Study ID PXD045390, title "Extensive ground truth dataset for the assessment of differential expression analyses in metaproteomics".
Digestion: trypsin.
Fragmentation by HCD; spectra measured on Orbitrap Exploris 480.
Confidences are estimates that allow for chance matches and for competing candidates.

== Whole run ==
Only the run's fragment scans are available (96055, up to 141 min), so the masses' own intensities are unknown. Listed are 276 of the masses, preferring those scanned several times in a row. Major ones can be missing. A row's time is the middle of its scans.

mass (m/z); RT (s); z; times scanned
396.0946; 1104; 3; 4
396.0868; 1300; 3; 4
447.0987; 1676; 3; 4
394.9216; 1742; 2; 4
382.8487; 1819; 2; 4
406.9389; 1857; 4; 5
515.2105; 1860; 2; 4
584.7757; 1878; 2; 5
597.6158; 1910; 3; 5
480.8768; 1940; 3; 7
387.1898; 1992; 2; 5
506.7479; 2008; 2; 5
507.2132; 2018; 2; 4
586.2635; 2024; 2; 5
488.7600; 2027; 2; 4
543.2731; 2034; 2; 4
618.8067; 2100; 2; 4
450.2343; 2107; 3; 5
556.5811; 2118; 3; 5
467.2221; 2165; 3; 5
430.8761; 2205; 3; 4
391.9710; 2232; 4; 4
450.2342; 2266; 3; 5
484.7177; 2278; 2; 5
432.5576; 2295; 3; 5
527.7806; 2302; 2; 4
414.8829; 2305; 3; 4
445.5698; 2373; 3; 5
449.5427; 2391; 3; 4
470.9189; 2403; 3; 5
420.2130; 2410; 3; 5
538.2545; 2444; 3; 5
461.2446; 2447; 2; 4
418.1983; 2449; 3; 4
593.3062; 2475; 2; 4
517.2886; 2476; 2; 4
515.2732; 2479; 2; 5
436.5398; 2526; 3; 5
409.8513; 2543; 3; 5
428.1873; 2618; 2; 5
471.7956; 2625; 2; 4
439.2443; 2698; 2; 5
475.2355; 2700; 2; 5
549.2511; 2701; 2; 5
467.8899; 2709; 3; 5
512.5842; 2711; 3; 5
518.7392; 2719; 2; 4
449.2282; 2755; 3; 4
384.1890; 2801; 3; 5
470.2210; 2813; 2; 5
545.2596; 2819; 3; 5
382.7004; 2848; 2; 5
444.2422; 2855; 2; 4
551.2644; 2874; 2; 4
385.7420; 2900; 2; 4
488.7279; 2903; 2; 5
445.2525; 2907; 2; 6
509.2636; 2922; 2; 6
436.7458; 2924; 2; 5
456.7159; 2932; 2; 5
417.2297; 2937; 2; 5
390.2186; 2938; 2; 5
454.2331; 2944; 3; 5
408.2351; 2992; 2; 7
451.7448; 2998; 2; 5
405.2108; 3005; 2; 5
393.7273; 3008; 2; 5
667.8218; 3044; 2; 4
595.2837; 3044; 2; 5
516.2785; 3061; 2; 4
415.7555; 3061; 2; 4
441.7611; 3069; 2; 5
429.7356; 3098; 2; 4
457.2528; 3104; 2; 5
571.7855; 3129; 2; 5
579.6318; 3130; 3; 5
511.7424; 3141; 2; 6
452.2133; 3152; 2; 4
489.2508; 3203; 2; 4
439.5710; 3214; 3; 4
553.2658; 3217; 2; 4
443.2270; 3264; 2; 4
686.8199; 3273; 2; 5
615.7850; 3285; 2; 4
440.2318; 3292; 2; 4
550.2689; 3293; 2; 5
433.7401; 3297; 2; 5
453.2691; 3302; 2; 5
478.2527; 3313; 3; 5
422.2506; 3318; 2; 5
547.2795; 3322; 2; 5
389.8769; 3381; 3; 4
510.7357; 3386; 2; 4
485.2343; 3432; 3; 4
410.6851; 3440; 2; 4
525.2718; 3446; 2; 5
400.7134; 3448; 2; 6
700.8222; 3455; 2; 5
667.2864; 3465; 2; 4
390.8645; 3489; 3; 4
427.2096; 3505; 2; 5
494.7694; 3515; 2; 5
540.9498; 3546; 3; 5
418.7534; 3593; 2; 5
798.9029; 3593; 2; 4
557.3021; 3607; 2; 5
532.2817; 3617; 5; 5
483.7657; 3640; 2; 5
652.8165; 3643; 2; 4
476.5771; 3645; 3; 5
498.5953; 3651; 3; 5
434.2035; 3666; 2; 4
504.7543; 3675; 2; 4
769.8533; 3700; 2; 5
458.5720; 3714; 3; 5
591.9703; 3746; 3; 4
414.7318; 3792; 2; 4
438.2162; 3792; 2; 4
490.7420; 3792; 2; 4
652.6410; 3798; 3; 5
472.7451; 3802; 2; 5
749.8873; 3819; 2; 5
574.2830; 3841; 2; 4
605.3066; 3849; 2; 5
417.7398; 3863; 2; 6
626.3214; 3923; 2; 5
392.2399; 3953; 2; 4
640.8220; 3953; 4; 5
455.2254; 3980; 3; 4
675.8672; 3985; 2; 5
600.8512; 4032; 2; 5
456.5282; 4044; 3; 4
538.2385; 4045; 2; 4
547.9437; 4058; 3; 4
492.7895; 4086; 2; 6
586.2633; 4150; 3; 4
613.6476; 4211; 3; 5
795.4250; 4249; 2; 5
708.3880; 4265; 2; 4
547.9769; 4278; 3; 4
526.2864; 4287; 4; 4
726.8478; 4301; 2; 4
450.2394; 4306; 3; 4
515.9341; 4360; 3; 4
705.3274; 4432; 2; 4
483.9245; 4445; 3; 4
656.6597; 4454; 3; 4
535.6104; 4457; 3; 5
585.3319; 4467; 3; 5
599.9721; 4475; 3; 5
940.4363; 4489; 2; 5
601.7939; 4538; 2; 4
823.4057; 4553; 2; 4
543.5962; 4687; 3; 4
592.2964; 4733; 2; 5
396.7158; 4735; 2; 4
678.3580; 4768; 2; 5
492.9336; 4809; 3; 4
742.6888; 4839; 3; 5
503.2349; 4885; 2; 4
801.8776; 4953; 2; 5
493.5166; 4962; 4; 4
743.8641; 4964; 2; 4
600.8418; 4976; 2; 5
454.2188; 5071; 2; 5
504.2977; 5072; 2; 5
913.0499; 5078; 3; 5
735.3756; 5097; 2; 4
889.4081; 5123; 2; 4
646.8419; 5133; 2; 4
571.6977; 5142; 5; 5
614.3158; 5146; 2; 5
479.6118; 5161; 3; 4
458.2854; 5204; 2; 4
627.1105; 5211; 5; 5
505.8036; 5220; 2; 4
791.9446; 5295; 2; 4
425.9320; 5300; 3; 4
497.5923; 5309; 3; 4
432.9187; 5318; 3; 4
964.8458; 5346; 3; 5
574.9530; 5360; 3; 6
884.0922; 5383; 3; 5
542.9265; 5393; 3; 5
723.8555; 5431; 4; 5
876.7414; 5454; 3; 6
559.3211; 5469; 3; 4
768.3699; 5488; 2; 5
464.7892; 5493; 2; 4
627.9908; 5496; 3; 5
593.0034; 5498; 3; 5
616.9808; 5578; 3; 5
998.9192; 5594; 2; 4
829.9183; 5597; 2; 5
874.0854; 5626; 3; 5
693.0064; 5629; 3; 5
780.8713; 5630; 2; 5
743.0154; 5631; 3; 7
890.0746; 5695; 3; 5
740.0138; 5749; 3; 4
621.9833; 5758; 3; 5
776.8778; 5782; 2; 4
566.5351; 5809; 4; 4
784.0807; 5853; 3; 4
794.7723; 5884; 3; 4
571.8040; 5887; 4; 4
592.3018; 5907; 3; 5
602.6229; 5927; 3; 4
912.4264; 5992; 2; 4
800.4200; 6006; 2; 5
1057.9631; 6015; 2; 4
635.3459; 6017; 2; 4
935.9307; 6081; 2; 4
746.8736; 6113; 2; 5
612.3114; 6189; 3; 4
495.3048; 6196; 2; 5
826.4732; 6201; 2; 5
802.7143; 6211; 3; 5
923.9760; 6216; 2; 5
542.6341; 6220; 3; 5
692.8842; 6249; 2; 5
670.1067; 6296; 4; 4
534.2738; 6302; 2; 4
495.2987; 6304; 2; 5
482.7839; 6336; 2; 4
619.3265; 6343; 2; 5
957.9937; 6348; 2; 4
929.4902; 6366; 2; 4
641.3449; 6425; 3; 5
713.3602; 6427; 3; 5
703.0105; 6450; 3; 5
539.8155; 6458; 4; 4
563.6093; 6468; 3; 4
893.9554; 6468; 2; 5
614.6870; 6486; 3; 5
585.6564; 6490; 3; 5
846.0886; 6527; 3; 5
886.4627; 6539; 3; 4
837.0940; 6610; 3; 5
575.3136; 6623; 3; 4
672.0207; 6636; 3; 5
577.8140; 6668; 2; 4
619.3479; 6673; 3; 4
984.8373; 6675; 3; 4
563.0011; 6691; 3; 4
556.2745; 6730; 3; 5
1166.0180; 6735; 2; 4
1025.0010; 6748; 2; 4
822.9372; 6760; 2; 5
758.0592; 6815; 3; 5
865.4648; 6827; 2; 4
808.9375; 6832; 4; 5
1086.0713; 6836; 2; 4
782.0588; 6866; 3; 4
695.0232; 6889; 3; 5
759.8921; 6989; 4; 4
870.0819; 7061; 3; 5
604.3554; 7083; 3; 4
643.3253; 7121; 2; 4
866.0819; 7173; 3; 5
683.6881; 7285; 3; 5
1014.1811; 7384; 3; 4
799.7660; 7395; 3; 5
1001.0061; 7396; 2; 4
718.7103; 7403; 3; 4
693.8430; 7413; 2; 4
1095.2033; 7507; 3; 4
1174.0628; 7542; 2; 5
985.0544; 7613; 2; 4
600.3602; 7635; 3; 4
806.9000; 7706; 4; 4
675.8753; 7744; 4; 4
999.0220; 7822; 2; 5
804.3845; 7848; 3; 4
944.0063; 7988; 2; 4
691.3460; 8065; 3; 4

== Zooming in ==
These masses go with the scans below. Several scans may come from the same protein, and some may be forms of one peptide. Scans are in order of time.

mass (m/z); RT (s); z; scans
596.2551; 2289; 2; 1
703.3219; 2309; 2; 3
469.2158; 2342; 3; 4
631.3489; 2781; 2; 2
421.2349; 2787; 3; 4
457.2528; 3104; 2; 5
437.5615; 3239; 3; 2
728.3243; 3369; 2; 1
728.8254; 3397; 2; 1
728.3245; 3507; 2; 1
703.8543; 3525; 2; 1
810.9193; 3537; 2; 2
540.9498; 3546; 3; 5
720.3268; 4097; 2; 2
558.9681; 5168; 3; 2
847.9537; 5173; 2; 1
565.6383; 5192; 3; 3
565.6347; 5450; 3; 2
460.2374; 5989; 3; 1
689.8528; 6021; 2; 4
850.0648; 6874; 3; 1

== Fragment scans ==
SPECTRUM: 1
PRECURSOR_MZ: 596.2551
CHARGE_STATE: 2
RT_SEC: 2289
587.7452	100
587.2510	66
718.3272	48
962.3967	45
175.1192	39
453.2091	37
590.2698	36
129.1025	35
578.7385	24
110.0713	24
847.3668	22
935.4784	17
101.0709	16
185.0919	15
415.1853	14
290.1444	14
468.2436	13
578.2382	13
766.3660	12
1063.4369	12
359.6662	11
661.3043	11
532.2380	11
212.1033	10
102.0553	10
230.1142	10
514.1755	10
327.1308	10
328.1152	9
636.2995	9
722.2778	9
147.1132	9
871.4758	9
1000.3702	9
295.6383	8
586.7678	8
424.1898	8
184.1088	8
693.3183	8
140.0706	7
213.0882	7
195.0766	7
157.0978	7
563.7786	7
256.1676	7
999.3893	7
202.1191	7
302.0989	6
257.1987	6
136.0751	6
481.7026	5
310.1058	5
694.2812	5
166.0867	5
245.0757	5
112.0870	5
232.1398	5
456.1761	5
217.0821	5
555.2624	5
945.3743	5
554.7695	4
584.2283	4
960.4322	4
Interpretation: QTDEGAHYDR (confidence 0.99)
Source protein: 3-isopropylmalate dehydratase large subunit (leuC, Q1MAJ9, Rhizobium johnstonii)
Assignments: {"y1": 175.1192, "y2": 290.1444, "y3": 453.2091, "y4": 590.2698, "y5": 661.3043, "y6": 718.3272, "y6++": 359.6662, "y7": 847.3668, "y7++": 424.1898, "y8": 962.3967, "y8++": 481.7026, "y9": 1063.4369, "b2": 230.1142, "y7-H2O++": 415.1853, "y8-NH3": 945.3743, "b2-H2O": 212.1033, "b2-NH3": 213.0882, "b3-H2O": 327.1308, "b3-NH3": 328.1152, "b4-H2O": 456.1761, "b5-NH3": 514.1755, "b6-H2O": 584.2283, "b7-NH3": 722.2778, "b9-H2O": 999.3893, "b9-NH3": 1000.3702, "a1": 101.0709, "a2": 202.1191, "precursor-H2O++": 587.2510, "precursor-NH3++": 587.7452, "int(TD)": 217.0821, "int(DE)": 245.0757, "int(DEG)": 302.0989, "imm. E": 102.0553, "imm. H": 110.0713, "imm. R-NH3": 112.0870, "imm. Y": 136.0751}

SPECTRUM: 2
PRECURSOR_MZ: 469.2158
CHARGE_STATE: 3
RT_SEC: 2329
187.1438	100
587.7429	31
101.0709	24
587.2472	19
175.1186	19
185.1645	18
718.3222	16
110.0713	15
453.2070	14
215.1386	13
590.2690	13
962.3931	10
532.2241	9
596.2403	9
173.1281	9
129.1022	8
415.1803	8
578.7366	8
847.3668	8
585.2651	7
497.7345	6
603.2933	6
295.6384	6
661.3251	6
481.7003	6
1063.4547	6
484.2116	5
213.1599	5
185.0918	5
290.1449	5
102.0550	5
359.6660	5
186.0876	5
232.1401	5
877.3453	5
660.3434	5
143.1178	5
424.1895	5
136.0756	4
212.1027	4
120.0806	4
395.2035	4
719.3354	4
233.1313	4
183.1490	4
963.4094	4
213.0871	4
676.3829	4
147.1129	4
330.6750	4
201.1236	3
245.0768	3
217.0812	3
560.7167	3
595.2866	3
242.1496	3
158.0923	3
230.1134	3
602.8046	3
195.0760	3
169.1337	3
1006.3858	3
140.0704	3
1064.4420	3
Against scan 1, this peptide measures about 214.13 Da heavier. The peaks in common include that scan's y3, y4, y6, y6++, y7, y7++, y8 and y8++.
Interpretation: TLQTDEGAHYDR (confidence 0.99)
Source protein: 3-isopropylmalate dehydratase large subunit (leuC, Q1MAJ9, Rhizobium johnstonii)
Assignments: {"y1": 175.1186, "y2": 290.1449, "y3": 453.2070, "y4": 590.2690, "y4++": 295.6384, "y6": 718.3222, "y6++": 359.6660, "y7": 847.3668, "y7++": 424.1895, "y8": 962.3931, "y8++": 481.7003, "y9++": 532.2241, "b2": 215.1386, "y1-NH3": 158.0923, "y7-H2O++": 415.1803, "y10-H2O++": 587.2472, "y10-NH3++": 587.7429, "a2": 187.1438, "int(QT-H2O)": 212.1027, "int(TD)": 217.0812, "int(QT)": 230.1134, "int(LQ)": 242.1496, "int(DE)": 245.0768, "imm. Q": 101.0709, "imm. E": 102.0550, "imm. H": 110.0713, "imm. Y": 136.0756}

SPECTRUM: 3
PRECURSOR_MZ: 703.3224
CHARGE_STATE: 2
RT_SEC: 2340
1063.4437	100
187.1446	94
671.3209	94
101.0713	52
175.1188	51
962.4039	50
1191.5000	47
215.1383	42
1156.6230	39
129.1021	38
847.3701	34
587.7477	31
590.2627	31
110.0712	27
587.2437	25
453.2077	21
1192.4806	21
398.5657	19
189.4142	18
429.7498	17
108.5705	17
The same neutral mass as scan 2, in a different charge state and at about the same time. Recurring here: scan 2's b2, y1, y3, y4, y7 and y8.
Interpretation: TLQTDEGAHYDR (confidence 0.99)
Source protein: 3-isopropylmalate dehydratase large subunit (leuC, Q1MAJ9, Rhizobium johnstonii)
Assignments: {"y1": 175.1188, "y3": 453.2077, "y4": 590.2627, "y7": 847.3701, "y8": 962.4039, "y9": 1063.4437, "y10": 1191.5000, "b2": 215.1383, "y10-H2O++": 587.2437, "y10-NH3++": 587.7477, "a2": 187.1446, "imm. Q": 101.0713, "imm. H": 110.0712}

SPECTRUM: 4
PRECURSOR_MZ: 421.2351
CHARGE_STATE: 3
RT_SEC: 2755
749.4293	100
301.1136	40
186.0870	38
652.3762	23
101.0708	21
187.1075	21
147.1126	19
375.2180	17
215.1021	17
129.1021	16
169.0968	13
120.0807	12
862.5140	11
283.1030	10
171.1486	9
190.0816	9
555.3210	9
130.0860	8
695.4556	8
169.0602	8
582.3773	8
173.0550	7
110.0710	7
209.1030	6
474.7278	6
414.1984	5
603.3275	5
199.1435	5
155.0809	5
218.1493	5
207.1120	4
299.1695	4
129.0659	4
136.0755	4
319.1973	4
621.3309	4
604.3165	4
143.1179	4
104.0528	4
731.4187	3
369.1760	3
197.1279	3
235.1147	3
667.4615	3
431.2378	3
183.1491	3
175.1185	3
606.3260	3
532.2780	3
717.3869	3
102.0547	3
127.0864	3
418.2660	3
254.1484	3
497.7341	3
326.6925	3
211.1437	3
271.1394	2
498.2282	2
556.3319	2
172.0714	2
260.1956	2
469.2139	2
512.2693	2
Interpretation: VDGQLPPHVTAK (confidence 0.99)
Source protein: 3-isopropylmalate dehydratase large subunit (leuC, Q1MAJ9, Rhizobium johnstonii)
Assignments: {"y1": 147.1126, "y2": 218.1493, "y3": 319.1973, "y4": 418.2660, "y5": 555.3210, "y6": 652.3762, "y6++": 326.6925, "y7": 749.4293, "y7++": 375.2180, "y8": 862.5140, "b2": 215.1021, "y1-H2O": 129.1021, "y1-NH3": 130.0860, "y7-H2O": 731.4187, "a2": 187.1075, "int(DG)": 173.0550, "int(LP-CO)": 183.1491, "int(GQ)": 186.0870, "int(LP)": 211.1437, "int(GQL)": 299.1695, "int(DGQ)": 301.1136, "int(DGQL)": 414.1984, "int(PPHV)": 431.2378, "int(PPHVTA)": 603.3275, "imm. Q": 101.0708, "imm. H": 110.0710}

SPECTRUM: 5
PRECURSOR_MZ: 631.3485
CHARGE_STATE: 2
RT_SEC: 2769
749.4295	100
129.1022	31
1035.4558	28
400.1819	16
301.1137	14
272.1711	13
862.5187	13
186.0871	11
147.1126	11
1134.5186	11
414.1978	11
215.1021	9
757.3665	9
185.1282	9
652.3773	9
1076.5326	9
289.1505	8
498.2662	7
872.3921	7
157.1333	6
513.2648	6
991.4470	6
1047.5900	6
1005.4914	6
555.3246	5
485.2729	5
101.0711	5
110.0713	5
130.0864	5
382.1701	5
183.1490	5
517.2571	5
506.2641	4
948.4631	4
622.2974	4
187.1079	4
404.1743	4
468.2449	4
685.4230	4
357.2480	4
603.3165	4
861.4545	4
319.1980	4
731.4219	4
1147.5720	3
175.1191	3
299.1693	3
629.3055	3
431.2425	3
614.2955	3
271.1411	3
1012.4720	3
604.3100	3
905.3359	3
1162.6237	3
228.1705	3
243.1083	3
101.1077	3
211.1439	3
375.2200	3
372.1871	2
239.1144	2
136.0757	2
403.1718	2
The same neutral mass as scan 4, in a different charge state and at about the same time. Shared peaks include scan 4's b2, y1, y3, y5, y6, y7, y7++ and y8.
Interpretation: VDGQLPPHVTAK (confidence 0.99)
Source protein: 3-isopropylmalate dehydratase large subunit (leuC, Q1MAJ9, Rhizobium johnstonii)
Assignments: {"y1": 147.1126, "y3": 319.1980, "y5": 555.3246, "y6": 652.3773, "y7": 749.4295, "y7++": 375.2200, "y8": 862.5187, "y10": 1047.5900, "y11": 1162.6237, "b2": 215.1021, "b4": 400.1819, "b5": 513.2648, "y1-H2O": 129.1022, "y1-NH3": 130.0864, "y7-H2O": 731.4219, "b4-H2O": 382.1701, "a2": 187.1079, "a4": 372.1871, "a5": 485.2729, "int(LP-CO)": 183.1490, "int(GQ)": 186.0871, "int(LP)": 211.1439, "int(GQL)": 299.1693, "int(DGQ)": 301.1137, "int(DGQL)": 414.1978, "int(PPHV)": 431.2425, "imm. Q": 101.0711, "imm. K": 101.1077, "imm. H": 110.0713}

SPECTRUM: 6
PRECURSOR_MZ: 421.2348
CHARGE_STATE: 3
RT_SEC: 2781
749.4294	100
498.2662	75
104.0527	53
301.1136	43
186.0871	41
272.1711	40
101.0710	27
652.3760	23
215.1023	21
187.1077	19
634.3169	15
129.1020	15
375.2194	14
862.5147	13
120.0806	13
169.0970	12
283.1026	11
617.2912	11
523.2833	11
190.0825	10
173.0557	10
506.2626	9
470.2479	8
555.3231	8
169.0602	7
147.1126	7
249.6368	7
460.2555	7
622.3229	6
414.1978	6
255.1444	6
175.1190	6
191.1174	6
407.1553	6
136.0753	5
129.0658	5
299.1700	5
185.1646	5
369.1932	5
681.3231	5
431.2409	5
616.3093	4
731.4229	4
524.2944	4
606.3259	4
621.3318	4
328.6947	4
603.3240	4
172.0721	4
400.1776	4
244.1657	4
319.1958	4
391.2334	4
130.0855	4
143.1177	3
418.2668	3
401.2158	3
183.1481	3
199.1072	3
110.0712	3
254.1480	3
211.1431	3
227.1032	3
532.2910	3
The same neutral mass as scan 5, in a different charge state and at about the same time. The peaks in common include that scan's b4, y1, y3, y5, y6, y7, y7++ and y8.
Interpretation: VDGQLPPHVTAK (confidence 0.99)
Source protein: 3-isopropylmalate dehydratase large subunit (leuC, Q1MAJ9, Rhizobium johnstonii)
Assignments: {"y1": 147.1126, "y3": 319.1958, "y4": 418.2668, "y5": 555.3231, "y6": 652.3760, "y7": 749.4294, "y7++": 375.2194, "y8": 862.5147, "y10++": 524.2944, "b2": 215.1023, "b4": 400.1776, "y1-H2O": 129.1020, "y1-NH3": 130.0855, "y7-H2O": 731.4229, "a2": 187.1077, "int(GQL)": 299.1700, "int(DGQ)": 301.1136, "int(DGQL)": 414.1978, "int(PPHV)": 431.2409, "int(PPHVT)": 532.2910, "int(PPHVTA)": 603.3240, "imm. Q": 101.0710, "imm. H": 110.0712}

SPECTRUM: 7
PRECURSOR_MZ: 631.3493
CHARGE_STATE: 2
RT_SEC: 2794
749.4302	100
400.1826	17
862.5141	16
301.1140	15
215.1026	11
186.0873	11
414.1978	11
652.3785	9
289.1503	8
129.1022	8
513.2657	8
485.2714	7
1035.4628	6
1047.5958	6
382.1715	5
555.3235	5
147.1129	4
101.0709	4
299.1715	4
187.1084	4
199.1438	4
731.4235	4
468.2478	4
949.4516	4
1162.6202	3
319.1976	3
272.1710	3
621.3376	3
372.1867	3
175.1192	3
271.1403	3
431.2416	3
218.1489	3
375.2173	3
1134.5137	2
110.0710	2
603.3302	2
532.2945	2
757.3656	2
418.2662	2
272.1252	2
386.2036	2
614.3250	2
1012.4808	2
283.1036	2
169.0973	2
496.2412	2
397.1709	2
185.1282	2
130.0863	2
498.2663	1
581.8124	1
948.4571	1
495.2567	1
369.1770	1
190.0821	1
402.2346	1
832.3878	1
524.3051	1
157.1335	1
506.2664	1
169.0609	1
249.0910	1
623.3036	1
The same neutral mass as scan 4, in a different charge state. Shared peaks include scan 4's y2, y3, y4, y5, y6, y7, y7++ and y8.
Interpretation: VDGQLPPHVTAK (confidence 0.99)
Source protein: 3-isopropylmalate dehydratase large subunit (leuC, Q1MAJ9, Rhizobium johnstonii)
Assignments: {"y1": 147.1129, "y2": 218.1489, "y3": 319.1976, "y4": 418.2662, "y5": 555.3235, "y6": 652.3785, "y7": 749.4302, "y7++": 375.2173, "y8": 862.5141, "y10": 1047.5958, "y10++": 524.3051, "y11": 1162.6202, "y11++": 581.8124, "b2": 215.1026, "b3": 272.1252, "b4": 400.1826, "b5": 513.2657, "y1-H2O": 129.1022, "y1-NH3": 130.0863, "y7-H2O": 731.4235, "b4-H2O": 382.1715, "b5-H2O": 495.2567, "b5-NH3": 496.2412, "a2": 187.1084, "a4": 372.1867, "a5": 485.2714, "int(GQ)": 186.0873, "int(GQL)": 299.1715, "int(DGQ)": 301.1140, "int(DGQL)": 414.1978, "int(PPHV)": 431.2416, "imm. Q": 101.0709, "imm. H": 110.0710}

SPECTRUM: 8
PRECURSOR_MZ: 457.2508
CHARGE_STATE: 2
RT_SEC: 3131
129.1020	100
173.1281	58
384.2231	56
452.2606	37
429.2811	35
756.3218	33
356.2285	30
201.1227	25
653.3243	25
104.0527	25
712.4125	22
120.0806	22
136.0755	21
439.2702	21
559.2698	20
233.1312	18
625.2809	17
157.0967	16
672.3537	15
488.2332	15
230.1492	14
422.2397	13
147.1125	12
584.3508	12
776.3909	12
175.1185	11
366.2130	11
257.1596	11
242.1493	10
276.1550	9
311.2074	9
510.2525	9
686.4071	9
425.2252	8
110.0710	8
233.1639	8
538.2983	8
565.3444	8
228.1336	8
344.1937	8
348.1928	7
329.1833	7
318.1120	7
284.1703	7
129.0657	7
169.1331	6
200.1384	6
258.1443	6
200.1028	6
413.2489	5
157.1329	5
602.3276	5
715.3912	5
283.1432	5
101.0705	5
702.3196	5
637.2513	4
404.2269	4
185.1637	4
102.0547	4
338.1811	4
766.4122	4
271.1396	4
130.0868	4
Interpretation: AGLIAPDEK (confidence 0.99)
Source protein: 3-isopropylmalate dehydratase large subunit (leuC, Q1MAJ9, Rhizobium johnstonii)
Assignments: {"y1": 147.1125, "y2": 276.1550, "y4": 488.2332, "y5": 559.2698, "y6": 672.3537, "b2": 129.0657, "b3": 242.1493, "y1-H2O": 129.1020, "y1-NH3": 130.0868, "y2-H2O": 258.1443, "a2": 101.0705, "imm. E": 102.0547}
Probably mixed in: SLFIPAHK/2 at m/z 456.77, with b2 201.1227, y2 284.1703, b3 348.1928, y4 452.2606, y5 565.3444, y6 712.4125

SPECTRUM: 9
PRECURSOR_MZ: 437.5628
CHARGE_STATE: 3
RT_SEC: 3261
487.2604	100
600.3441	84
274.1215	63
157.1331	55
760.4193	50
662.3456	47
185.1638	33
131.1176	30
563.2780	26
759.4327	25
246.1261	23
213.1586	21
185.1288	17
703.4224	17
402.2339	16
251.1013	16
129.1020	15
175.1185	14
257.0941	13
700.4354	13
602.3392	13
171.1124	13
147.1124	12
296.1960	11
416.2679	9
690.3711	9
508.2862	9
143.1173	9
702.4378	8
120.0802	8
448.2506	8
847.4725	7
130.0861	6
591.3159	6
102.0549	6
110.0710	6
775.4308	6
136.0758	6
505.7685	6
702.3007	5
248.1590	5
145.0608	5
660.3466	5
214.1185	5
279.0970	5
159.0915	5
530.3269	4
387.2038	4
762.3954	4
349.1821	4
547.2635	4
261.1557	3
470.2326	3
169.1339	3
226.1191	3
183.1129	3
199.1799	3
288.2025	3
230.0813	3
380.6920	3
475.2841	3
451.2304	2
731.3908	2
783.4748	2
Interpretation: ALDYM(+15.99)GLKPGTK via the M+1 peak (confidence 0.90)
Source protein: 3-isopropylmalate dehydratase large subunit (leuC, Q1MAJ9, Rhizobium johnstonii)
Assignments: {"y1": 147.1124, "y2": 248.1590, "y4": 402.2339, "y5": 530.3269, "y7": 700.4354, "y8": 847.4725, "y9++": 505.7685, "y10++": 563.2780, "b2": 185.1288, "y1-H2O": 129.1020, "y1-NH3": 130.0861, "y8-CH4SO": 783.4748, "a2": 157.1331, "imm. Y": 136.0758}

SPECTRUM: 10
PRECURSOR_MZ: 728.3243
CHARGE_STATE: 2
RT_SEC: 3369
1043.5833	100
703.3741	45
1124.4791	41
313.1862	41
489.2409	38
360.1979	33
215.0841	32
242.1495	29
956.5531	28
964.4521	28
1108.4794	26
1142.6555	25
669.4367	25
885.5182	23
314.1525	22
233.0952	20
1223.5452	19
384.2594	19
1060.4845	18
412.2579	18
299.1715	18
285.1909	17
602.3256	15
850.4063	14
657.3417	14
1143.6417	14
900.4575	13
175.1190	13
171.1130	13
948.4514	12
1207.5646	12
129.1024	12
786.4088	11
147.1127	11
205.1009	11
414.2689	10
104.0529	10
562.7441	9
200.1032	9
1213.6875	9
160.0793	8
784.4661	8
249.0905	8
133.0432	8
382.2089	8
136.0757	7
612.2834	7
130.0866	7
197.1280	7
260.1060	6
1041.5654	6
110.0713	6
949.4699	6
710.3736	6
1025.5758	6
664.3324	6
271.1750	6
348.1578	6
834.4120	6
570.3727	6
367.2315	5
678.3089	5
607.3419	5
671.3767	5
Interpretation: MTVC(+57.02)NM(+15.99)TIEGGAR (confidence 0.99)
Source protein: 3-isopropylmalate dehydratase large subunit (leuC, Q1MAJ9, Rhizobium johnstonii)
Assignments: {"y1": 175.1190, "y4": 360.1979, "y5": 489.2409, "y6": 602.3256, "y7": 703.3741, "y8": 850.4063, "y9": 964.4521, "y10": 1124.4791, "y10++": 562.7441, "y11": 1223.5452, "y11++": 612.2834, "b2": 233.0952, "y8-CH4SO": 786.4088, "y9-CH4SO": 900.4575, "y10-CH4SO": 1060.4845, "b2-H2O": 215.0841, "b3-H2O": 314.1525, "a2": 205.1009, "imm. M": 104.0529, "imm. C(cam)": 133.0432}
Probably mixed in: LGAAVSATDVRPAVK/2 at m/z 727.92, with y1 147.1127, b2 171.1130, b3 242.1495, b4 313.1862, b5 412.2579, y4 414.2689, y5 570.3727, y6 669.4367, y7 784.4661, y8 885.5182, y9 956.5531, b11 1041.5654, y10 1043.5833, y11 1142.6555, y12 1213.6875

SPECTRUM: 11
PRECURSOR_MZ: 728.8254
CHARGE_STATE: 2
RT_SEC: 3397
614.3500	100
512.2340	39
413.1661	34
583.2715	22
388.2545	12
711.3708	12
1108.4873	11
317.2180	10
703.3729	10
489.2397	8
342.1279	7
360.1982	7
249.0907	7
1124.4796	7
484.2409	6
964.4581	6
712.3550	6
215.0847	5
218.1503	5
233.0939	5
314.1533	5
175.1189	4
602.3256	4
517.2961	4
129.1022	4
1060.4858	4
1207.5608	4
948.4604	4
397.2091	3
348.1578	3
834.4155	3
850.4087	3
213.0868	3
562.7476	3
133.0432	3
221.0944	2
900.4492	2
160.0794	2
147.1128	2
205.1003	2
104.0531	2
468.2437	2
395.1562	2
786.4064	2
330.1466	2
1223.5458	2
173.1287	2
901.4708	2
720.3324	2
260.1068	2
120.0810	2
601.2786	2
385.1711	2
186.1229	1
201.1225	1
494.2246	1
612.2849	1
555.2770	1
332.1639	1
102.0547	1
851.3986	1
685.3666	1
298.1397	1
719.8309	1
Interpretation: MTVC(+57.02)NM(+15.99)TIEGGAR via the M+1 peak (confidence 0.99)
Source protein: 3-isopropylmalate dehydratase large subunit (leuC, Q1MAJ9, Rhizobium johnstonii)
Assignments: {"y1": 175.1189, "y4": 360.1982, "y5": 489.2397, "y6": 602.3256, "y7": 703.3729, "y8": 850.4087, "y9": 964.4581, "y10": 1124.4796, "y10++": 562.7476, "y11": 1223.5458, "y11++": 612.2849, "b2": 233.0939, "b3": 332.1639, "y7-H2O": 685.3666, "y8-CH4SO": 786.4064, "y9-CH4SO": 900.4492, "y10-CH4SO": 1060.4858, "b2-H2O": 215.0847, "b3-H2O": 314.1533, "a2": 205.1003, "imm. E": 102.0547, "imm. M": 104.0531, "imm. C(cam)": 133.0432}

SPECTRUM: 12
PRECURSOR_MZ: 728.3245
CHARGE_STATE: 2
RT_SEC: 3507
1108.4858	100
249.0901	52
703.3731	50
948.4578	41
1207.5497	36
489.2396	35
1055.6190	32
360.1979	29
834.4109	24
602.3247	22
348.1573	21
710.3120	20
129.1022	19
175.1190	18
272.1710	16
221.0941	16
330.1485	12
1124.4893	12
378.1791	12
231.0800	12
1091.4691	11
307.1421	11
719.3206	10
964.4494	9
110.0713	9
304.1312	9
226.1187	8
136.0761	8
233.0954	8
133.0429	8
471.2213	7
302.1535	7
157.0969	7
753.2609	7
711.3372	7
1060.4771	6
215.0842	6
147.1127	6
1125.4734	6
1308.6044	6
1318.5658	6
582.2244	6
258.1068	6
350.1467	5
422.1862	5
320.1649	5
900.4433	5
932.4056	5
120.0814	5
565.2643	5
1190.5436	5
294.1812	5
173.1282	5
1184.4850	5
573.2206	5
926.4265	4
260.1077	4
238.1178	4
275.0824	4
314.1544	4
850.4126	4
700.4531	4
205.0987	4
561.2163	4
The same precursor as scan 10, but 2 min later. A modification may sit on another residue here, which would move the fragments between the two sites. The peaks in common include that scan's y1, y4, y5, y6 and y7.
Interpretation: M(+15.99)TVC(+57.02)NMTIEGGAR (confidence 0.99)
Source protein: 3-isopropylmalate dehydratase large subunit (leuC, Q1MAJ9, Rhizobium johnstonii)
Assignments: {"y1": 175.1190, "y4": 360.1979, "y5": 489.2396, "y6": 602.3247, "y7": 703.3731, "y8": 834.4109, "y9": 948.4578, "y10": 1108.4858, "y11": 1207.5497, "y12": 1308.6044, "b2": 249.0901, "b3": 348.1573, "y10-NH3": 1091.4691, "b2-H2O": 231.0800, "b3-H2O": 330.1485, "a2": 221.0941, "a3": 320.1649, "precursor-H2O++": 719.3206, "int(MT-CO)": 205.0987, "int(MT-H2O)": 215.0842, "int(MT)": 233.0954, "int(VC(+57.02))": 260.1077, "int(C(+57.02)N)": 275.0824, "imm. C(cam)": 133.0429}

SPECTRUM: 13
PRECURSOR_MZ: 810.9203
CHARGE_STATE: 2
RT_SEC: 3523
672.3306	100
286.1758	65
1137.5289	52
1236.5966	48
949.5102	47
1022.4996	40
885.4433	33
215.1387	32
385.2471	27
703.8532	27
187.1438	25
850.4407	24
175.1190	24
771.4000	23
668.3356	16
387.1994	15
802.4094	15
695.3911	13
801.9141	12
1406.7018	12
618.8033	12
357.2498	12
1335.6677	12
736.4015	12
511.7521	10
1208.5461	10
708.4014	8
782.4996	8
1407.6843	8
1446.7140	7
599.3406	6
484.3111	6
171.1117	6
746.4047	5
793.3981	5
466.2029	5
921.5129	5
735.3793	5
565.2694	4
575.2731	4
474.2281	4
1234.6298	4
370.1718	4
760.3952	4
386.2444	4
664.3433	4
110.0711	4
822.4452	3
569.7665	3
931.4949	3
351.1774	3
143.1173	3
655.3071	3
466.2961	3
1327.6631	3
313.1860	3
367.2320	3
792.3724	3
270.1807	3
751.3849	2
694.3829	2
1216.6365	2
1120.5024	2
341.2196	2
Interpretation: TLAVVDHNVPTSPDR (confidence 0.99)
Source protein: 3-isopropylmalate dehydratase large subunit (leuC, Q1MAJ9, Rhizobium johnstonii)
Assignments: {"y1": 175.1190, "y3": 387.1994, "y4": 474.2281, "y5": 575.2731, "y6": 672.3306, "y7": 771.4000, "y8": 885.4433, "y9": 1022.4996, "y9++": 511.7521, "y10": 1137.5289, "y11": 1236.5966, "y11++": 618.8033, "y12": 1335.6677, "y12++": 668.3356, "y13": 1406.7018, "y13++": 703.8532, "y14++": 760.3952, "b2": 215.1387, "b3": 286.1758, "b4": 385.2471, "b5": 484.3111, "b6": 599.3406, "b7": 736.4015, "b8": 850.4407, "b9": 949.5102, "b12": 1234.6298, "b14": 1446.7140, "y3-NH3": 370.1718, "y6-NH3": 655.3071, "y10-NH3": 1120.5024, "y14-H2O++": 751.3849, "b4-H2O": 367.2320, "b9-H2O": 931.4949, "b12-H2O": 1216.6365, "a2": 187.1438, "a4": 357.2498, "a7": 708.4014, "a8": 822.4452, "a9": 921.5129, "precursor-H2O++": 801.9141, "precursor-NH3++": 802.4094, "int(AV-CO)": 143.1173, "int(AV)": 171.1117, "int(AVV)": 270.1807, "int(HNV)": 351.1774, "int(VDHN)": 466.2029, "imm. H": 110.0711}

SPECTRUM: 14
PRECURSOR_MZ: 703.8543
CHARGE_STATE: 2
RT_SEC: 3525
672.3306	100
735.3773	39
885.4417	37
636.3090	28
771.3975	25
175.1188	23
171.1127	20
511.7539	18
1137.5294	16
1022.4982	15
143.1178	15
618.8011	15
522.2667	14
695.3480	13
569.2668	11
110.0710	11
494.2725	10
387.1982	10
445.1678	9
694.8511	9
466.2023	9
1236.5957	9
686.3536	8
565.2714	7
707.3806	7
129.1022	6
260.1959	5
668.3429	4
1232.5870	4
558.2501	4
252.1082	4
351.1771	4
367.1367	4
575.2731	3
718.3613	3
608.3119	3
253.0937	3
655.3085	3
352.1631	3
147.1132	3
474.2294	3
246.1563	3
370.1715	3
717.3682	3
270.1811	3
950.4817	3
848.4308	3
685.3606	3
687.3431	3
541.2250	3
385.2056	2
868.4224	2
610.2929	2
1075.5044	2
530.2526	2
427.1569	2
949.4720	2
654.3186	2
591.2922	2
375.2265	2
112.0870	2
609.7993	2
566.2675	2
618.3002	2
Relative to scan 13, the neutral mass is about 214.13 Da lighter. Recurring here: scan 13's y6, y7, y8, y9, y9++, y10, y11 and y11++. Moved by the same mass: that scan's b4 to 171.1127 (b2 here), b5 to 270.1811 (b3 here), b6 to 385.2056 (b4 here), b7 to 522.2667 (b5 here), b8 to 636.3090 (b6 here).
Interpretation: AVVDHNVPTSPDR (confidence 0.99)
Source protein: 3-isopropylmalate dehydratase large subunit (leuC, Q1MAJ9, Rhizobium johnstonii)
Assignments: {"y1": 175.1188, "y3": 387.1982, "y4": 474.2294, "y5": 575.2731, "y6": 672.3306, "y7": 771.3975, "y8": 885.4417, "y9": 1022.4982, "y9++": 511.7539, "y10": 1137.5294, "y10++": 569.2668, "y11": 1236.5957, "y11++": 618.8011, "b2": 171.1127, "b3": 270.1811, "b4": 385.2056, "b5": 522.2667, "b6": 636.3090, "b7": 735.3773, "b12": 1232.5870, "y3-NH3": 370.1715, "y5-NH3": 558.2501, "y6-H2O": 654.3186, "y6-NH3": 655.3085, "y8-NH3": 868.4224, "y11-H2O++": 609.7993, "y11-NH3++": 610.2929, "b6-H2O": 618.3002, "b7-H2O": 717.3682, "a2": 143.1178, "a5": 494.2725, "a6": 608.3119, "a7": 707.3806, "precursor-H2O++": 694.8511, "int(HN)": 252.1082, "int(DH)": 253.0937, "int(HNV)": 351.1771, "int(VDH)": 352.1631, "int(DHN)": 367.1367, "int(VDHN)": 466.2023, "imm. H": 110.0710, "imm. R-NH3": 112.0870, "precursor-H2O++ isotope": 695.3480}

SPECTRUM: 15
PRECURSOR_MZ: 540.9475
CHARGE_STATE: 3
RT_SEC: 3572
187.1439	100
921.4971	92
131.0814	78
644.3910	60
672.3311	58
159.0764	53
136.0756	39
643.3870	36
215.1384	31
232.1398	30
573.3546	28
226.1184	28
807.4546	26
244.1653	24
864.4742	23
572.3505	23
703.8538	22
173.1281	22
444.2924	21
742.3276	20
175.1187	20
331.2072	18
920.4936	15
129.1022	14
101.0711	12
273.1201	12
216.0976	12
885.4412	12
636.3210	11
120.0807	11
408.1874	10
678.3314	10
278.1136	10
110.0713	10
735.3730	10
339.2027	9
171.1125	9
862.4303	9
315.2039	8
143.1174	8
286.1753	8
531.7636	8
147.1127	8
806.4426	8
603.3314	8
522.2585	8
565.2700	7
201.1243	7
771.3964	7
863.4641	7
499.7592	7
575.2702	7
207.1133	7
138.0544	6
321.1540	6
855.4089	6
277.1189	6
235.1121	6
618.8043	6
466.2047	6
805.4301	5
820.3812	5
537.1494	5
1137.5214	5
The same neutral mass as scan 13, at another charge. Shared peaks include scan 13's b3, y1, y6, y7, y8, y10, y11++ and y13++.
Interpretation: TLAVVDHNVPTSPDR (confidence 0.99)
Source protein: 3-isopropylmalate dehydratase large subunit (leuC, Q1MAJ9, Rhizobium johnstonii)
Assignments: {"y1": 175.1187, "y6": 672.3311, "y7": 771.3964, "y8": 885.4412, "y10": 1137.5214, "y11++": 618.8043, "y13++": 703.8538, "b2": 215.1384, "b3": 286.1753, "y2-NH3": 273.1201, "a2": 187.1439, "int(VDHN)": 466.2047, "imm. H": 110.0713}
Probably mixed in: SAGGYAQLVGR/2 at m/z 539.79, with b2 159.0764, b3 216.0976, y2 232.1398, y3 331.2072, y4 444.2924, y5 572.3505, y6 643.3870, y9 920.4936

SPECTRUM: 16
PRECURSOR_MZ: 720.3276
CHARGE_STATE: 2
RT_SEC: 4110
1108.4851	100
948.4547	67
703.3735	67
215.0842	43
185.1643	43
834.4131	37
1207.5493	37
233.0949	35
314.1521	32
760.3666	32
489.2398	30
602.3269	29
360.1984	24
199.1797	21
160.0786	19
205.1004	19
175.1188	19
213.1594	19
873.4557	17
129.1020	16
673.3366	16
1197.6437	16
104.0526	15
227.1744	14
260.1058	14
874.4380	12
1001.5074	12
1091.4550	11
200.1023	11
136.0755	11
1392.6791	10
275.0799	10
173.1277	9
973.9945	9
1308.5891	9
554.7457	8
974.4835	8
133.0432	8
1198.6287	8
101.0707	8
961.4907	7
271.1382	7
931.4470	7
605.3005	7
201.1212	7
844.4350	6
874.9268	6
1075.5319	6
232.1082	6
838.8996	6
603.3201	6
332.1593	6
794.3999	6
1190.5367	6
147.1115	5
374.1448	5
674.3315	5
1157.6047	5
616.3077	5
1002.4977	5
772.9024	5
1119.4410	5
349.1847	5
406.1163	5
Relative to scan 10, this peptide measures about 15.99 Da lighter. The peaks in common include that scan's b2, y1, y4, y5, y6 and y7. Shifted by that mass, divided by the ion's charge: scan 10's y8 to 834.4131, y9 to 948.4547, y10 to 1108.4851, y10++ to 554.7457, y11 to 1207.5493.
Interpretation: MTVC(+57.02)NMTIEGGAR (confidence 0.99)
Source protein: 3-isopropylmalate dehydratase large subunit (leuC, Q1MAJ9, Rhizobium johnstonii)
Assignments: {"y1": 175.1188, "y4": 360.1984, "y5": 489.2398, "y6": 602.3269, "y7": 703.3735, "y8": 834.4131, "y9": 948.4547, "y10": 1108.4851, "y10++": 554.7457, "y11": 1207.5493, "y12": 1308.5891, "b2": 233.0949, "b3": 332.1593, "y10-NH3": 1091.4550, "y11-NH3": 1190.5367, "b2-H2O": 215.0842, "b3-H2O": 314.1521, "a2": 205.1004, "int(TV-CO)": 173.1277, "int(TV)": 201.1212, "int(VC(+57.02))": 260.1058, "int(C(+57.02)N)": 275.0799, "imm. M": 104.0526, "imm. C(cam)": 133.0432}

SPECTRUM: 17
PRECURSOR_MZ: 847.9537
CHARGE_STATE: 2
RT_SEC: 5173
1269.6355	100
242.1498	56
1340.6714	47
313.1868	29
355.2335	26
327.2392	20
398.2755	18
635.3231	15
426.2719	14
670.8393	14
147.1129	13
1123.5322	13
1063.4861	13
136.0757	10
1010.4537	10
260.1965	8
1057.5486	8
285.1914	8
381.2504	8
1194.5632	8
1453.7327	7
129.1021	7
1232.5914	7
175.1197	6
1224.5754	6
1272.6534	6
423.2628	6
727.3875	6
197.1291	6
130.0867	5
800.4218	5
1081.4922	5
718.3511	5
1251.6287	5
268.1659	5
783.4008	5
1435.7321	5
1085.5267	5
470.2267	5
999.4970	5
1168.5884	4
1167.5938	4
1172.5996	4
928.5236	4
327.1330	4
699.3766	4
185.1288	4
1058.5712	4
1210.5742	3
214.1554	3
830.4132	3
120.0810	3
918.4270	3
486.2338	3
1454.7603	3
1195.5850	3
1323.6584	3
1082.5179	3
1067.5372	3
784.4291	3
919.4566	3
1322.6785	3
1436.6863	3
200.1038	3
Compared with scan 8, the neutral mass is about 781.41 Da heavier. Recurring here: that scan's b3 and y1. Shifted by that mass: that scan's y2 to 1057.5486 (y8 here), y4 to 1269.6355 (y10 here), y5 to 1340.6714 (y11 here), y6 to 1453.7327 (y12 here).
Interpretation: AGLIAPDEKTFEYIK (confidence 0.99)
Source protein: 3-isopropylmalate dehydratase large subunit (leuC, Q1MAJ9, Rhizobium johnstonii)
Assignments: {"y1": 147.1129, "y2": 260.1965, "y3": 423.2628, "y5": 699.3766, "y6": 800.4218, "y7": 928.5236, "y8": 1057.5486, "y9": 1172.5996, "y10": 1269.6355, "y10++": 635.3231, "y11": 1340.6714, "y11++": 670.8393, "y12": 1453.7327, "y12++": 727.3875, "b3": 242.1498, "b4": 355.2335, "b5": 426.2719, "b12": 1272.6534, "b13": 1435.7321, "b13++": 718.3511, "y1-H2O": 129.1021, "y1-NH3": 130.0867, "y6-NH3": 783.4008, "y10-H2O": 1251.6287, "y11-H2O": 1322.6785, "y11-NH3": 1323.6584, "a3": 214.1554, "a4": 327.2392, "a5": 398.2755, "int(IA)": 185.1288, "int(PDEK)": 470.2267, "imm. F": 120.0810, "imm. Y": 136.0757}

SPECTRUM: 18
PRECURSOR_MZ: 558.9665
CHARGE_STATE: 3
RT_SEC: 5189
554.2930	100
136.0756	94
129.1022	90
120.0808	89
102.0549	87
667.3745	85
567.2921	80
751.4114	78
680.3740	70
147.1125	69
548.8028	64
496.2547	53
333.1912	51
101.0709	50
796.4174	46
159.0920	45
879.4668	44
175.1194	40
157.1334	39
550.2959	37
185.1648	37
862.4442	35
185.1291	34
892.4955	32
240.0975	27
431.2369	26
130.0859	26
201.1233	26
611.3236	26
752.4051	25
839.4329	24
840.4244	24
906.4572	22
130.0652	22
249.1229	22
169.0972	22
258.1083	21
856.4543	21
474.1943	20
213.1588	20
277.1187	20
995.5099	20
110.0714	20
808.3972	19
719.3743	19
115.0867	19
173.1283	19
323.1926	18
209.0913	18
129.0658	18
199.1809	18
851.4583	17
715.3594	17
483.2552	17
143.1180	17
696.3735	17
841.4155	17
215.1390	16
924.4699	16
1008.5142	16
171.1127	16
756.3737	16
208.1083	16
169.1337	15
Interpretation: APKGEALEQAIAYWK (confidence 0.99)
Source protein: 3-isopropylmalate dehydratase large subunit (leuC, Q1MAJ9, Rhizobium johnstonii)
Assignments: {"y1": 147.1125, "y2": 333.1912, "y3": 496.2547, "y4": 567.2921, "y5": 680.3740, "y6": 751.4114, "y7": 879.4668, "y8": 1008.5142, "b2": 169.0972, "b5": 483.2552, "b6": 554.2930, "b7": 667.3745, "b8": 796.4174, "b9": 924.4699, "b10": 995.5099, "y1-H2O": 129.1022, "y1-NH3": 130.0859, "y7-NH3": 862.4442, "b9-H2O": 906.4572, "b14-NH3++": 756.3737, "int(AL-CO)": 157.1334, "int(AL)": 185.1291, "int(EQ-H2O)": 240.0975, "int(EQ)": 258.1083, "imm. Q": 101.0709, "imm. E": 102.0549, "imm. Y": 136.0756, "imm. W": 159.0920}

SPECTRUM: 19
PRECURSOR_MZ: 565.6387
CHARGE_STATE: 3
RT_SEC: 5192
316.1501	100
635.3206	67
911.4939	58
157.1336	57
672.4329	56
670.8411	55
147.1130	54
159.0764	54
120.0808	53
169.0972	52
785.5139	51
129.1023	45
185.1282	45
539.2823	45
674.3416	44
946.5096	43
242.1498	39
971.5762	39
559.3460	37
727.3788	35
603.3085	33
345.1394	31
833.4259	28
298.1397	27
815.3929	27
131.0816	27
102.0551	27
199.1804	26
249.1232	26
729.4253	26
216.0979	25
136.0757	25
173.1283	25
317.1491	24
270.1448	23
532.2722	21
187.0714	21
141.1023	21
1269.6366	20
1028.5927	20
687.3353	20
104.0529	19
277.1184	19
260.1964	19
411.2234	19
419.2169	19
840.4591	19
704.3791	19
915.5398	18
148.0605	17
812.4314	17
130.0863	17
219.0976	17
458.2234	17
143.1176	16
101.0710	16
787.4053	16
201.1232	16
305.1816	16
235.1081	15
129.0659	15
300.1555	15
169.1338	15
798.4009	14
The same neutral mass as scan 17, at another charge and at about the same time. The peaks in common include scan 17's b3, y1, y2, y10, y10++, y11++ and y12++.
Interpretation: AGLIAPDEKTFEYIK (confidence 0.99)
Source protein: 3-isopropylmalate dehydratase large subunit (leuC, Q1MAJ9, Rhizobium johnstonii)
Assignments: {"y1": 147.1130, "y2": 260.1964, "y10": 1269.6366, "y10++": 635.3206, "y11++": 670.8411, "y12++": 727.3788, "y14++": 812.4314, "b2": 129.0659, "b3": 242.1498, "y1-H2O": 129.1023, "y1-NH3": 130.0863, "y7-NH3": 911.4939, "a2": 101.0710, "imm. E": 102.0551, "imm. F": 120.0808, "imm. Y": 136.0757}
Probably mixed in: TGGELIVEALK/2 at m/z 565.33, with b2 159.0764, b3 216.0979, b4 345.1394, b5 458.2234, y5 559.3460, y6 672.4329, y7 785.5139, y9 971.5762, y10 1028.5927

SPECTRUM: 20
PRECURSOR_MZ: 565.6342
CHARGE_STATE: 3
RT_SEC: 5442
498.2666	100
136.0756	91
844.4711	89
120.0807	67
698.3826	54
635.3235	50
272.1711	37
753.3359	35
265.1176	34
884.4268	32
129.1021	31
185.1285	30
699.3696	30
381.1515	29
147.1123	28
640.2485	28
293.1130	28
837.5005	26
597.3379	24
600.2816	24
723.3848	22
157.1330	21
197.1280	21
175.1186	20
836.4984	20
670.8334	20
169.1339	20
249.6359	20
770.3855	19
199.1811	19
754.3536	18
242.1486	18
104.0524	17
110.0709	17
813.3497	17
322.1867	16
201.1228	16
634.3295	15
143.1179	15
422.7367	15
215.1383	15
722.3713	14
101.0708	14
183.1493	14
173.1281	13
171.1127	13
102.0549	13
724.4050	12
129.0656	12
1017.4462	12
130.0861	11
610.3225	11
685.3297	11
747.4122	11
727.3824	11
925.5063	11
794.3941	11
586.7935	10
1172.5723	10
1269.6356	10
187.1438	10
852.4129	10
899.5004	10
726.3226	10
Same neutral mass as scan 17, at another charge, but 4 min later. Recurring here: that scan's b3, y1, y5, y10, y10++, y11++ and y12++.
Interpretation: AGLIAPDEKTFEYIK (confidence 0.90)
Source protein: 3-isopropylmalate dehydratase large subunit (leuC, Q1MAJ9, Rhizobium johnstonii)
Assignments: {"y1": 147.1123, "y5": 699.3696, "y9": 1172.5723, "y9++": 586.7935, "y10": 1269.6356, "y10++": 635.3235, "y11++": 670.8334, "y12++": 727.3824, "b2": 129.0656, "b3": 242.1486, "y1-H2O": 129.1021, "y1-NH3": 130.0861, "a2": 101.0708, "imm. E": 102.0549, "imm. F": 120.0807, "imm. Y": 136.0756}
Probably mixed in: M(+15.99)PLNQVANITVPEPR/3 at m/z 565.64, with y1 175.1186, y2 272.1711, y4 498.2666, y5 597.3379, b5 600.2816, y6 698.3826, b7 770.3855, b8 884.4268, y8 925.5063

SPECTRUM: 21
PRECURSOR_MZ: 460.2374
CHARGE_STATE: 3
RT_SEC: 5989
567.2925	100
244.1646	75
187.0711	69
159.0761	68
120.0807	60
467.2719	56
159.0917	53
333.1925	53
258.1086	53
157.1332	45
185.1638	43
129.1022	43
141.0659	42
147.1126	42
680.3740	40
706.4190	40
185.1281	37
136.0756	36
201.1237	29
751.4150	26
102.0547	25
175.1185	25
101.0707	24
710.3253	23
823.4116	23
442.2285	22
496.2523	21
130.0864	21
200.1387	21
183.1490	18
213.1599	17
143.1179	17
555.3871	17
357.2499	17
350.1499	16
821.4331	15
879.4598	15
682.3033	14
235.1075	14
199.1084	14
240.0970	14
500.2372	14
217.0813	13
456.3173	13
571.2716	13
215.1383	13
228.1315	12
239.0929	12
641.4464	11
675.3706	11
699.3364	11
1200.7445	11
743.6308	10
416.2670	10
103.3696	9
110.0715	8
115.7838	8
Compared with scan 18, this peptide measures about 296.19 Da lighter. The peaks in common include that scan's y1, y2, y3, y4, y5 and y6. Moved by the same mass: that scan's b5 to 187.0711 (b2 here), b6 to 258.1086 (b3 here), b8 to 500.2372 (b5 here), b10 to 699.3364 (b7 here).
Interpretation: GEALEQAIAYWK (confidence 0.99)
Source protein: 3-isopropylmalate dehydratase large subunit (leuC, Q1MAJ9, Rhizobium johnstonii)
Assignments: {"y1": 147.1126, "y2": 333.1925, "y3": 496.2523, "y4": 567.2925, "y5": 680.3740, "y6": 751.4150, "b2": 187.0711, "b3": 258.1086, "b5": 500.2372, "b7": 699.3364, "y1-H2O": 129.1022, "y1-NH3": 130.0864, "b3-H2O": 240.0970, "b7-NH3": 682.3033, "a2": 159.0761, "int(AL-CO)": 157.1332, "int(AL)": 185.1281, "int(AY)": 235.1075, "int(YW)": 350.1499, "int(ALEQ)": 442.2285, "imm. Q": 101.0707, "imm. E": 102.0547, "imm. Y": 136.0756, "imm. W": 159.0917}

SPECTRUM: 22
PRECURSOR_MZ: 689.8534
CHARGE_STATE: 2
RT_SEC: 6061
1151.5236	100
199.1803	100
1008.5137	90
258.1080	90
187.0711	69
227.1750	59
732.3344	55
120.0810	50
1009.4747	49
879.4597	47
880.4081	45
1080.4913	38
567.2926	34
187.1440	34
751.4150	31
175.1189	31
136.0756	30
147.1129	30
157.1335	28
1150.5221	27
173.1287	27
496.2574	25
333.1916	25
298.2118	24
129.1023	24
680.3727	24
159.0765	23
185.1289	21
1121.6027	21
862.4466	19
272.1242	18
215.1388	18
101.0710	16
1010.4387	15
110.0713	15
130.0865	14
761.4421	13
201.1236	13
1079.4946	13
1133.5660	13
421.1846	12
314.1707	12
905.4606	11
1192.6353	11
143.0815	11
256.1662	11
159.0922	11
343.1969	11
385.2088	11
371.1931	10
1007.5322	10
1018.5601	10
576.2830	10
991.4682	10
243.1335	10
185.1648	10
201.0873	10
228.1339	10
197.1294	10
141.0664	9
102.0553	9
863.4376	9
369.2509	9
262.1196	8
The same neutral mass as scan 21, in a different charge state. Shared peaks include that scan's b2, b3, y1, y2, y3, y4, y5 and y6.
Interpretation: GEALEQAIAYWK (confidence 0.99)
Source protein: 3-isopropylmalate dehydratase large subunit (leuC, Q1MAJ9, Rhizobium johnstonii)
Assignments: {"y1": 147.1129, "y2": 333.1916, "y3": 496.2574, "y4": 567.2926, "y5": 680.3727, "y6": 751.4150, "y8": 1008.5137, "y9": 1121.6027, "y10": 1192.6353, "b2": 187.0711, "b3": 258.1080, "b4": 371.1931, "y1-H2O": 129.1023, "y1-NH3": 130.0865, "y7-NH3": 862.4466, "a2": 159.0765, "a4": 343.1969, "int(AIA)": 256.1662, "int(EAL)": 314.1707, "int(AYW)": 421.1846, "imm. Q": 101.0710, "imm. E": 102.0553, "imm. Y": 136.0756, "imm. W": 159.0922}

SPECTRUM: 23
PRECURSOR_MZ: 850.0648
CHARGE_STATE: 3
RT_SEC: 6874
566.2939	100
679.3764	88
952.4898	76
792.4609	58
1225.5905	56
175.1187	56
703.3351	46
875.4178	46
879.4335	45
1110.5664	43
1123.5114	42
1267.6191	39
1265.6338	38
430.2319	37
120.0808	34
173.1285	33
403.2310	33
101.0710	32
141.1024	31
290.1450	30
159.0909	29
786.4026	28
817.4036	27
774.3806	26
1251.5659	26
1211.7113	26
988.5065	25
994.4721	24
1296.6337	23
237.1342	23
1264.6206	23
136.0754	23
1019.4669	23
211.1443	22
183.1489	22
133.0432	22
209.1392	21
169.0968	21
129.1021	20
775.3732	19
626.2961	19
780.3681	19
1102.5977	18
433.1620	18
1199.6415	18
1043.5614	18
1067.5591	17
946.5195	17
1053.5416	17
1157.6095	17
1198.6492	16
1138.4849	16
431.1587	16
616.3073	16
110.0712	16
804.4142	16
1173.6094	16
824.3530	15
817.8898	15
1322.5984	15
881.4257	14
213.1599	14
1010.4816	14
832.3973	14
Interpretation: IWDDHLVDEQADGTC(+57.02)LLYIDR via the M+1 peak (confidence 0.99)
Source protein: 3-isopropylmalate dehydratase large subunit (leuC, Q1MAJ9, Rhizobium johnstonii)
Assignments: {"y1": 175.1187, "y2": 290.1450, "y3": 403.2310, "y4": 566.2939, "y5": 679.3764, "y6": 792.4609, "y7": 952.4898, "y8": 1053.5416, "y9": 1110.5664, "y10": 1225.5905, "y11": 1296.6337, "b6": 780.3681, "b7": 879.4335, "b8": 994.4721, "b9": 1123.5114, "b10": 1251.5659, "b10++": 626.2961, "b11": 1322.5984, "y15-H2O++": 875.4178, "int(LV)": 213.1599, "imm. Q": 101.0710, "imm. H": 110.0712, "imm. C(cam)": 133.0432, "imm. Y": 136.0754, "imm. W": 159.0909}

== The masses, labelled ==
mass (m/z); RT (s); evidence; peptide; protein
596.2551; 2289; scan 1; QTDEGAHYDR; leuC
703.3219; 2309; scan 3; TLQTDEGAHYDR; leuC
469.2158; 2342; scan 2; TLQTDEGAHYDR; leuC
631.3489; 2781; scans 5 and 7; VDGQLPPHVTAK; leuC
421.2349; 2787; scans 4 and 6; VDGQLPPHVTAK; leuC
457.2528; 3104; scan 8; AGLIAPDEK; leuC
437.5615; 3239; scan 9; ALDYM(+15.99)GLKPGTK via the M+1 peak; leuC
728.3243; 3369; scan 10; MTVC(+57.02)NM(+15.99)TIEGGAR; leuC
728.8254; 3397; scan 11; MTVC(+57.02)NM(+15.99)TIEGGAR via the M+1 peak; leuC
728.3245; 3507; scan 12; M(+15.99)TVC(+57.02)NMTIEGGAR; leuC
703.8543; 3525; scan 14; AVVDHNVPTSPDR; leuC
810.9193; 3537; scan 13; TLAVVDHNVPTSPDR; leuC
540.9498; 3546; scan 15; TLAVVDHNVPTSPDR; leuC
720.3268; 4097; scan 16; MTVC(+57.02)NMTIEGGAR; leuC
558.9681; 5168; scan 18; APKGEALEQAIAYWK; leuC
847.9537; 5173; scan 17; AGLIAPDEKTFEYIK; leuC
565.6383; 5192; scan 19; AGLIAPDEKTFEYIK; leuC
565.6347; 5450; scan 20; AGLIAPDEKTFEYIK; leuC
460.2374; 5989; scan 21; GEALEQAIAYWK; leuC
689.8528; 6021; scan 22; GEALEQAIAYWK; leuC
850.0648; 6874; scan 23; IWDDHLVDEQADGTC(+57.02)LLYIDR via the M+1 peak; leuC

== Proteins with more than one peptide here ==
- Scans 1, 2, 3, 4, 5, 6, 7, 8, 9, 10, 11, 12, 13, 14, 15, 16, 17, 18, 19, 20, 21, 22 and 23: 12 peptides of 3-isopropylmalate dehydratase large subunit (leuC, Q1MAJ9, Rhizobium johnstonii). These scans cover residues 11-31, 59-73, 173-184, 220-247, 252-278 and 325-336 of its 469 residues.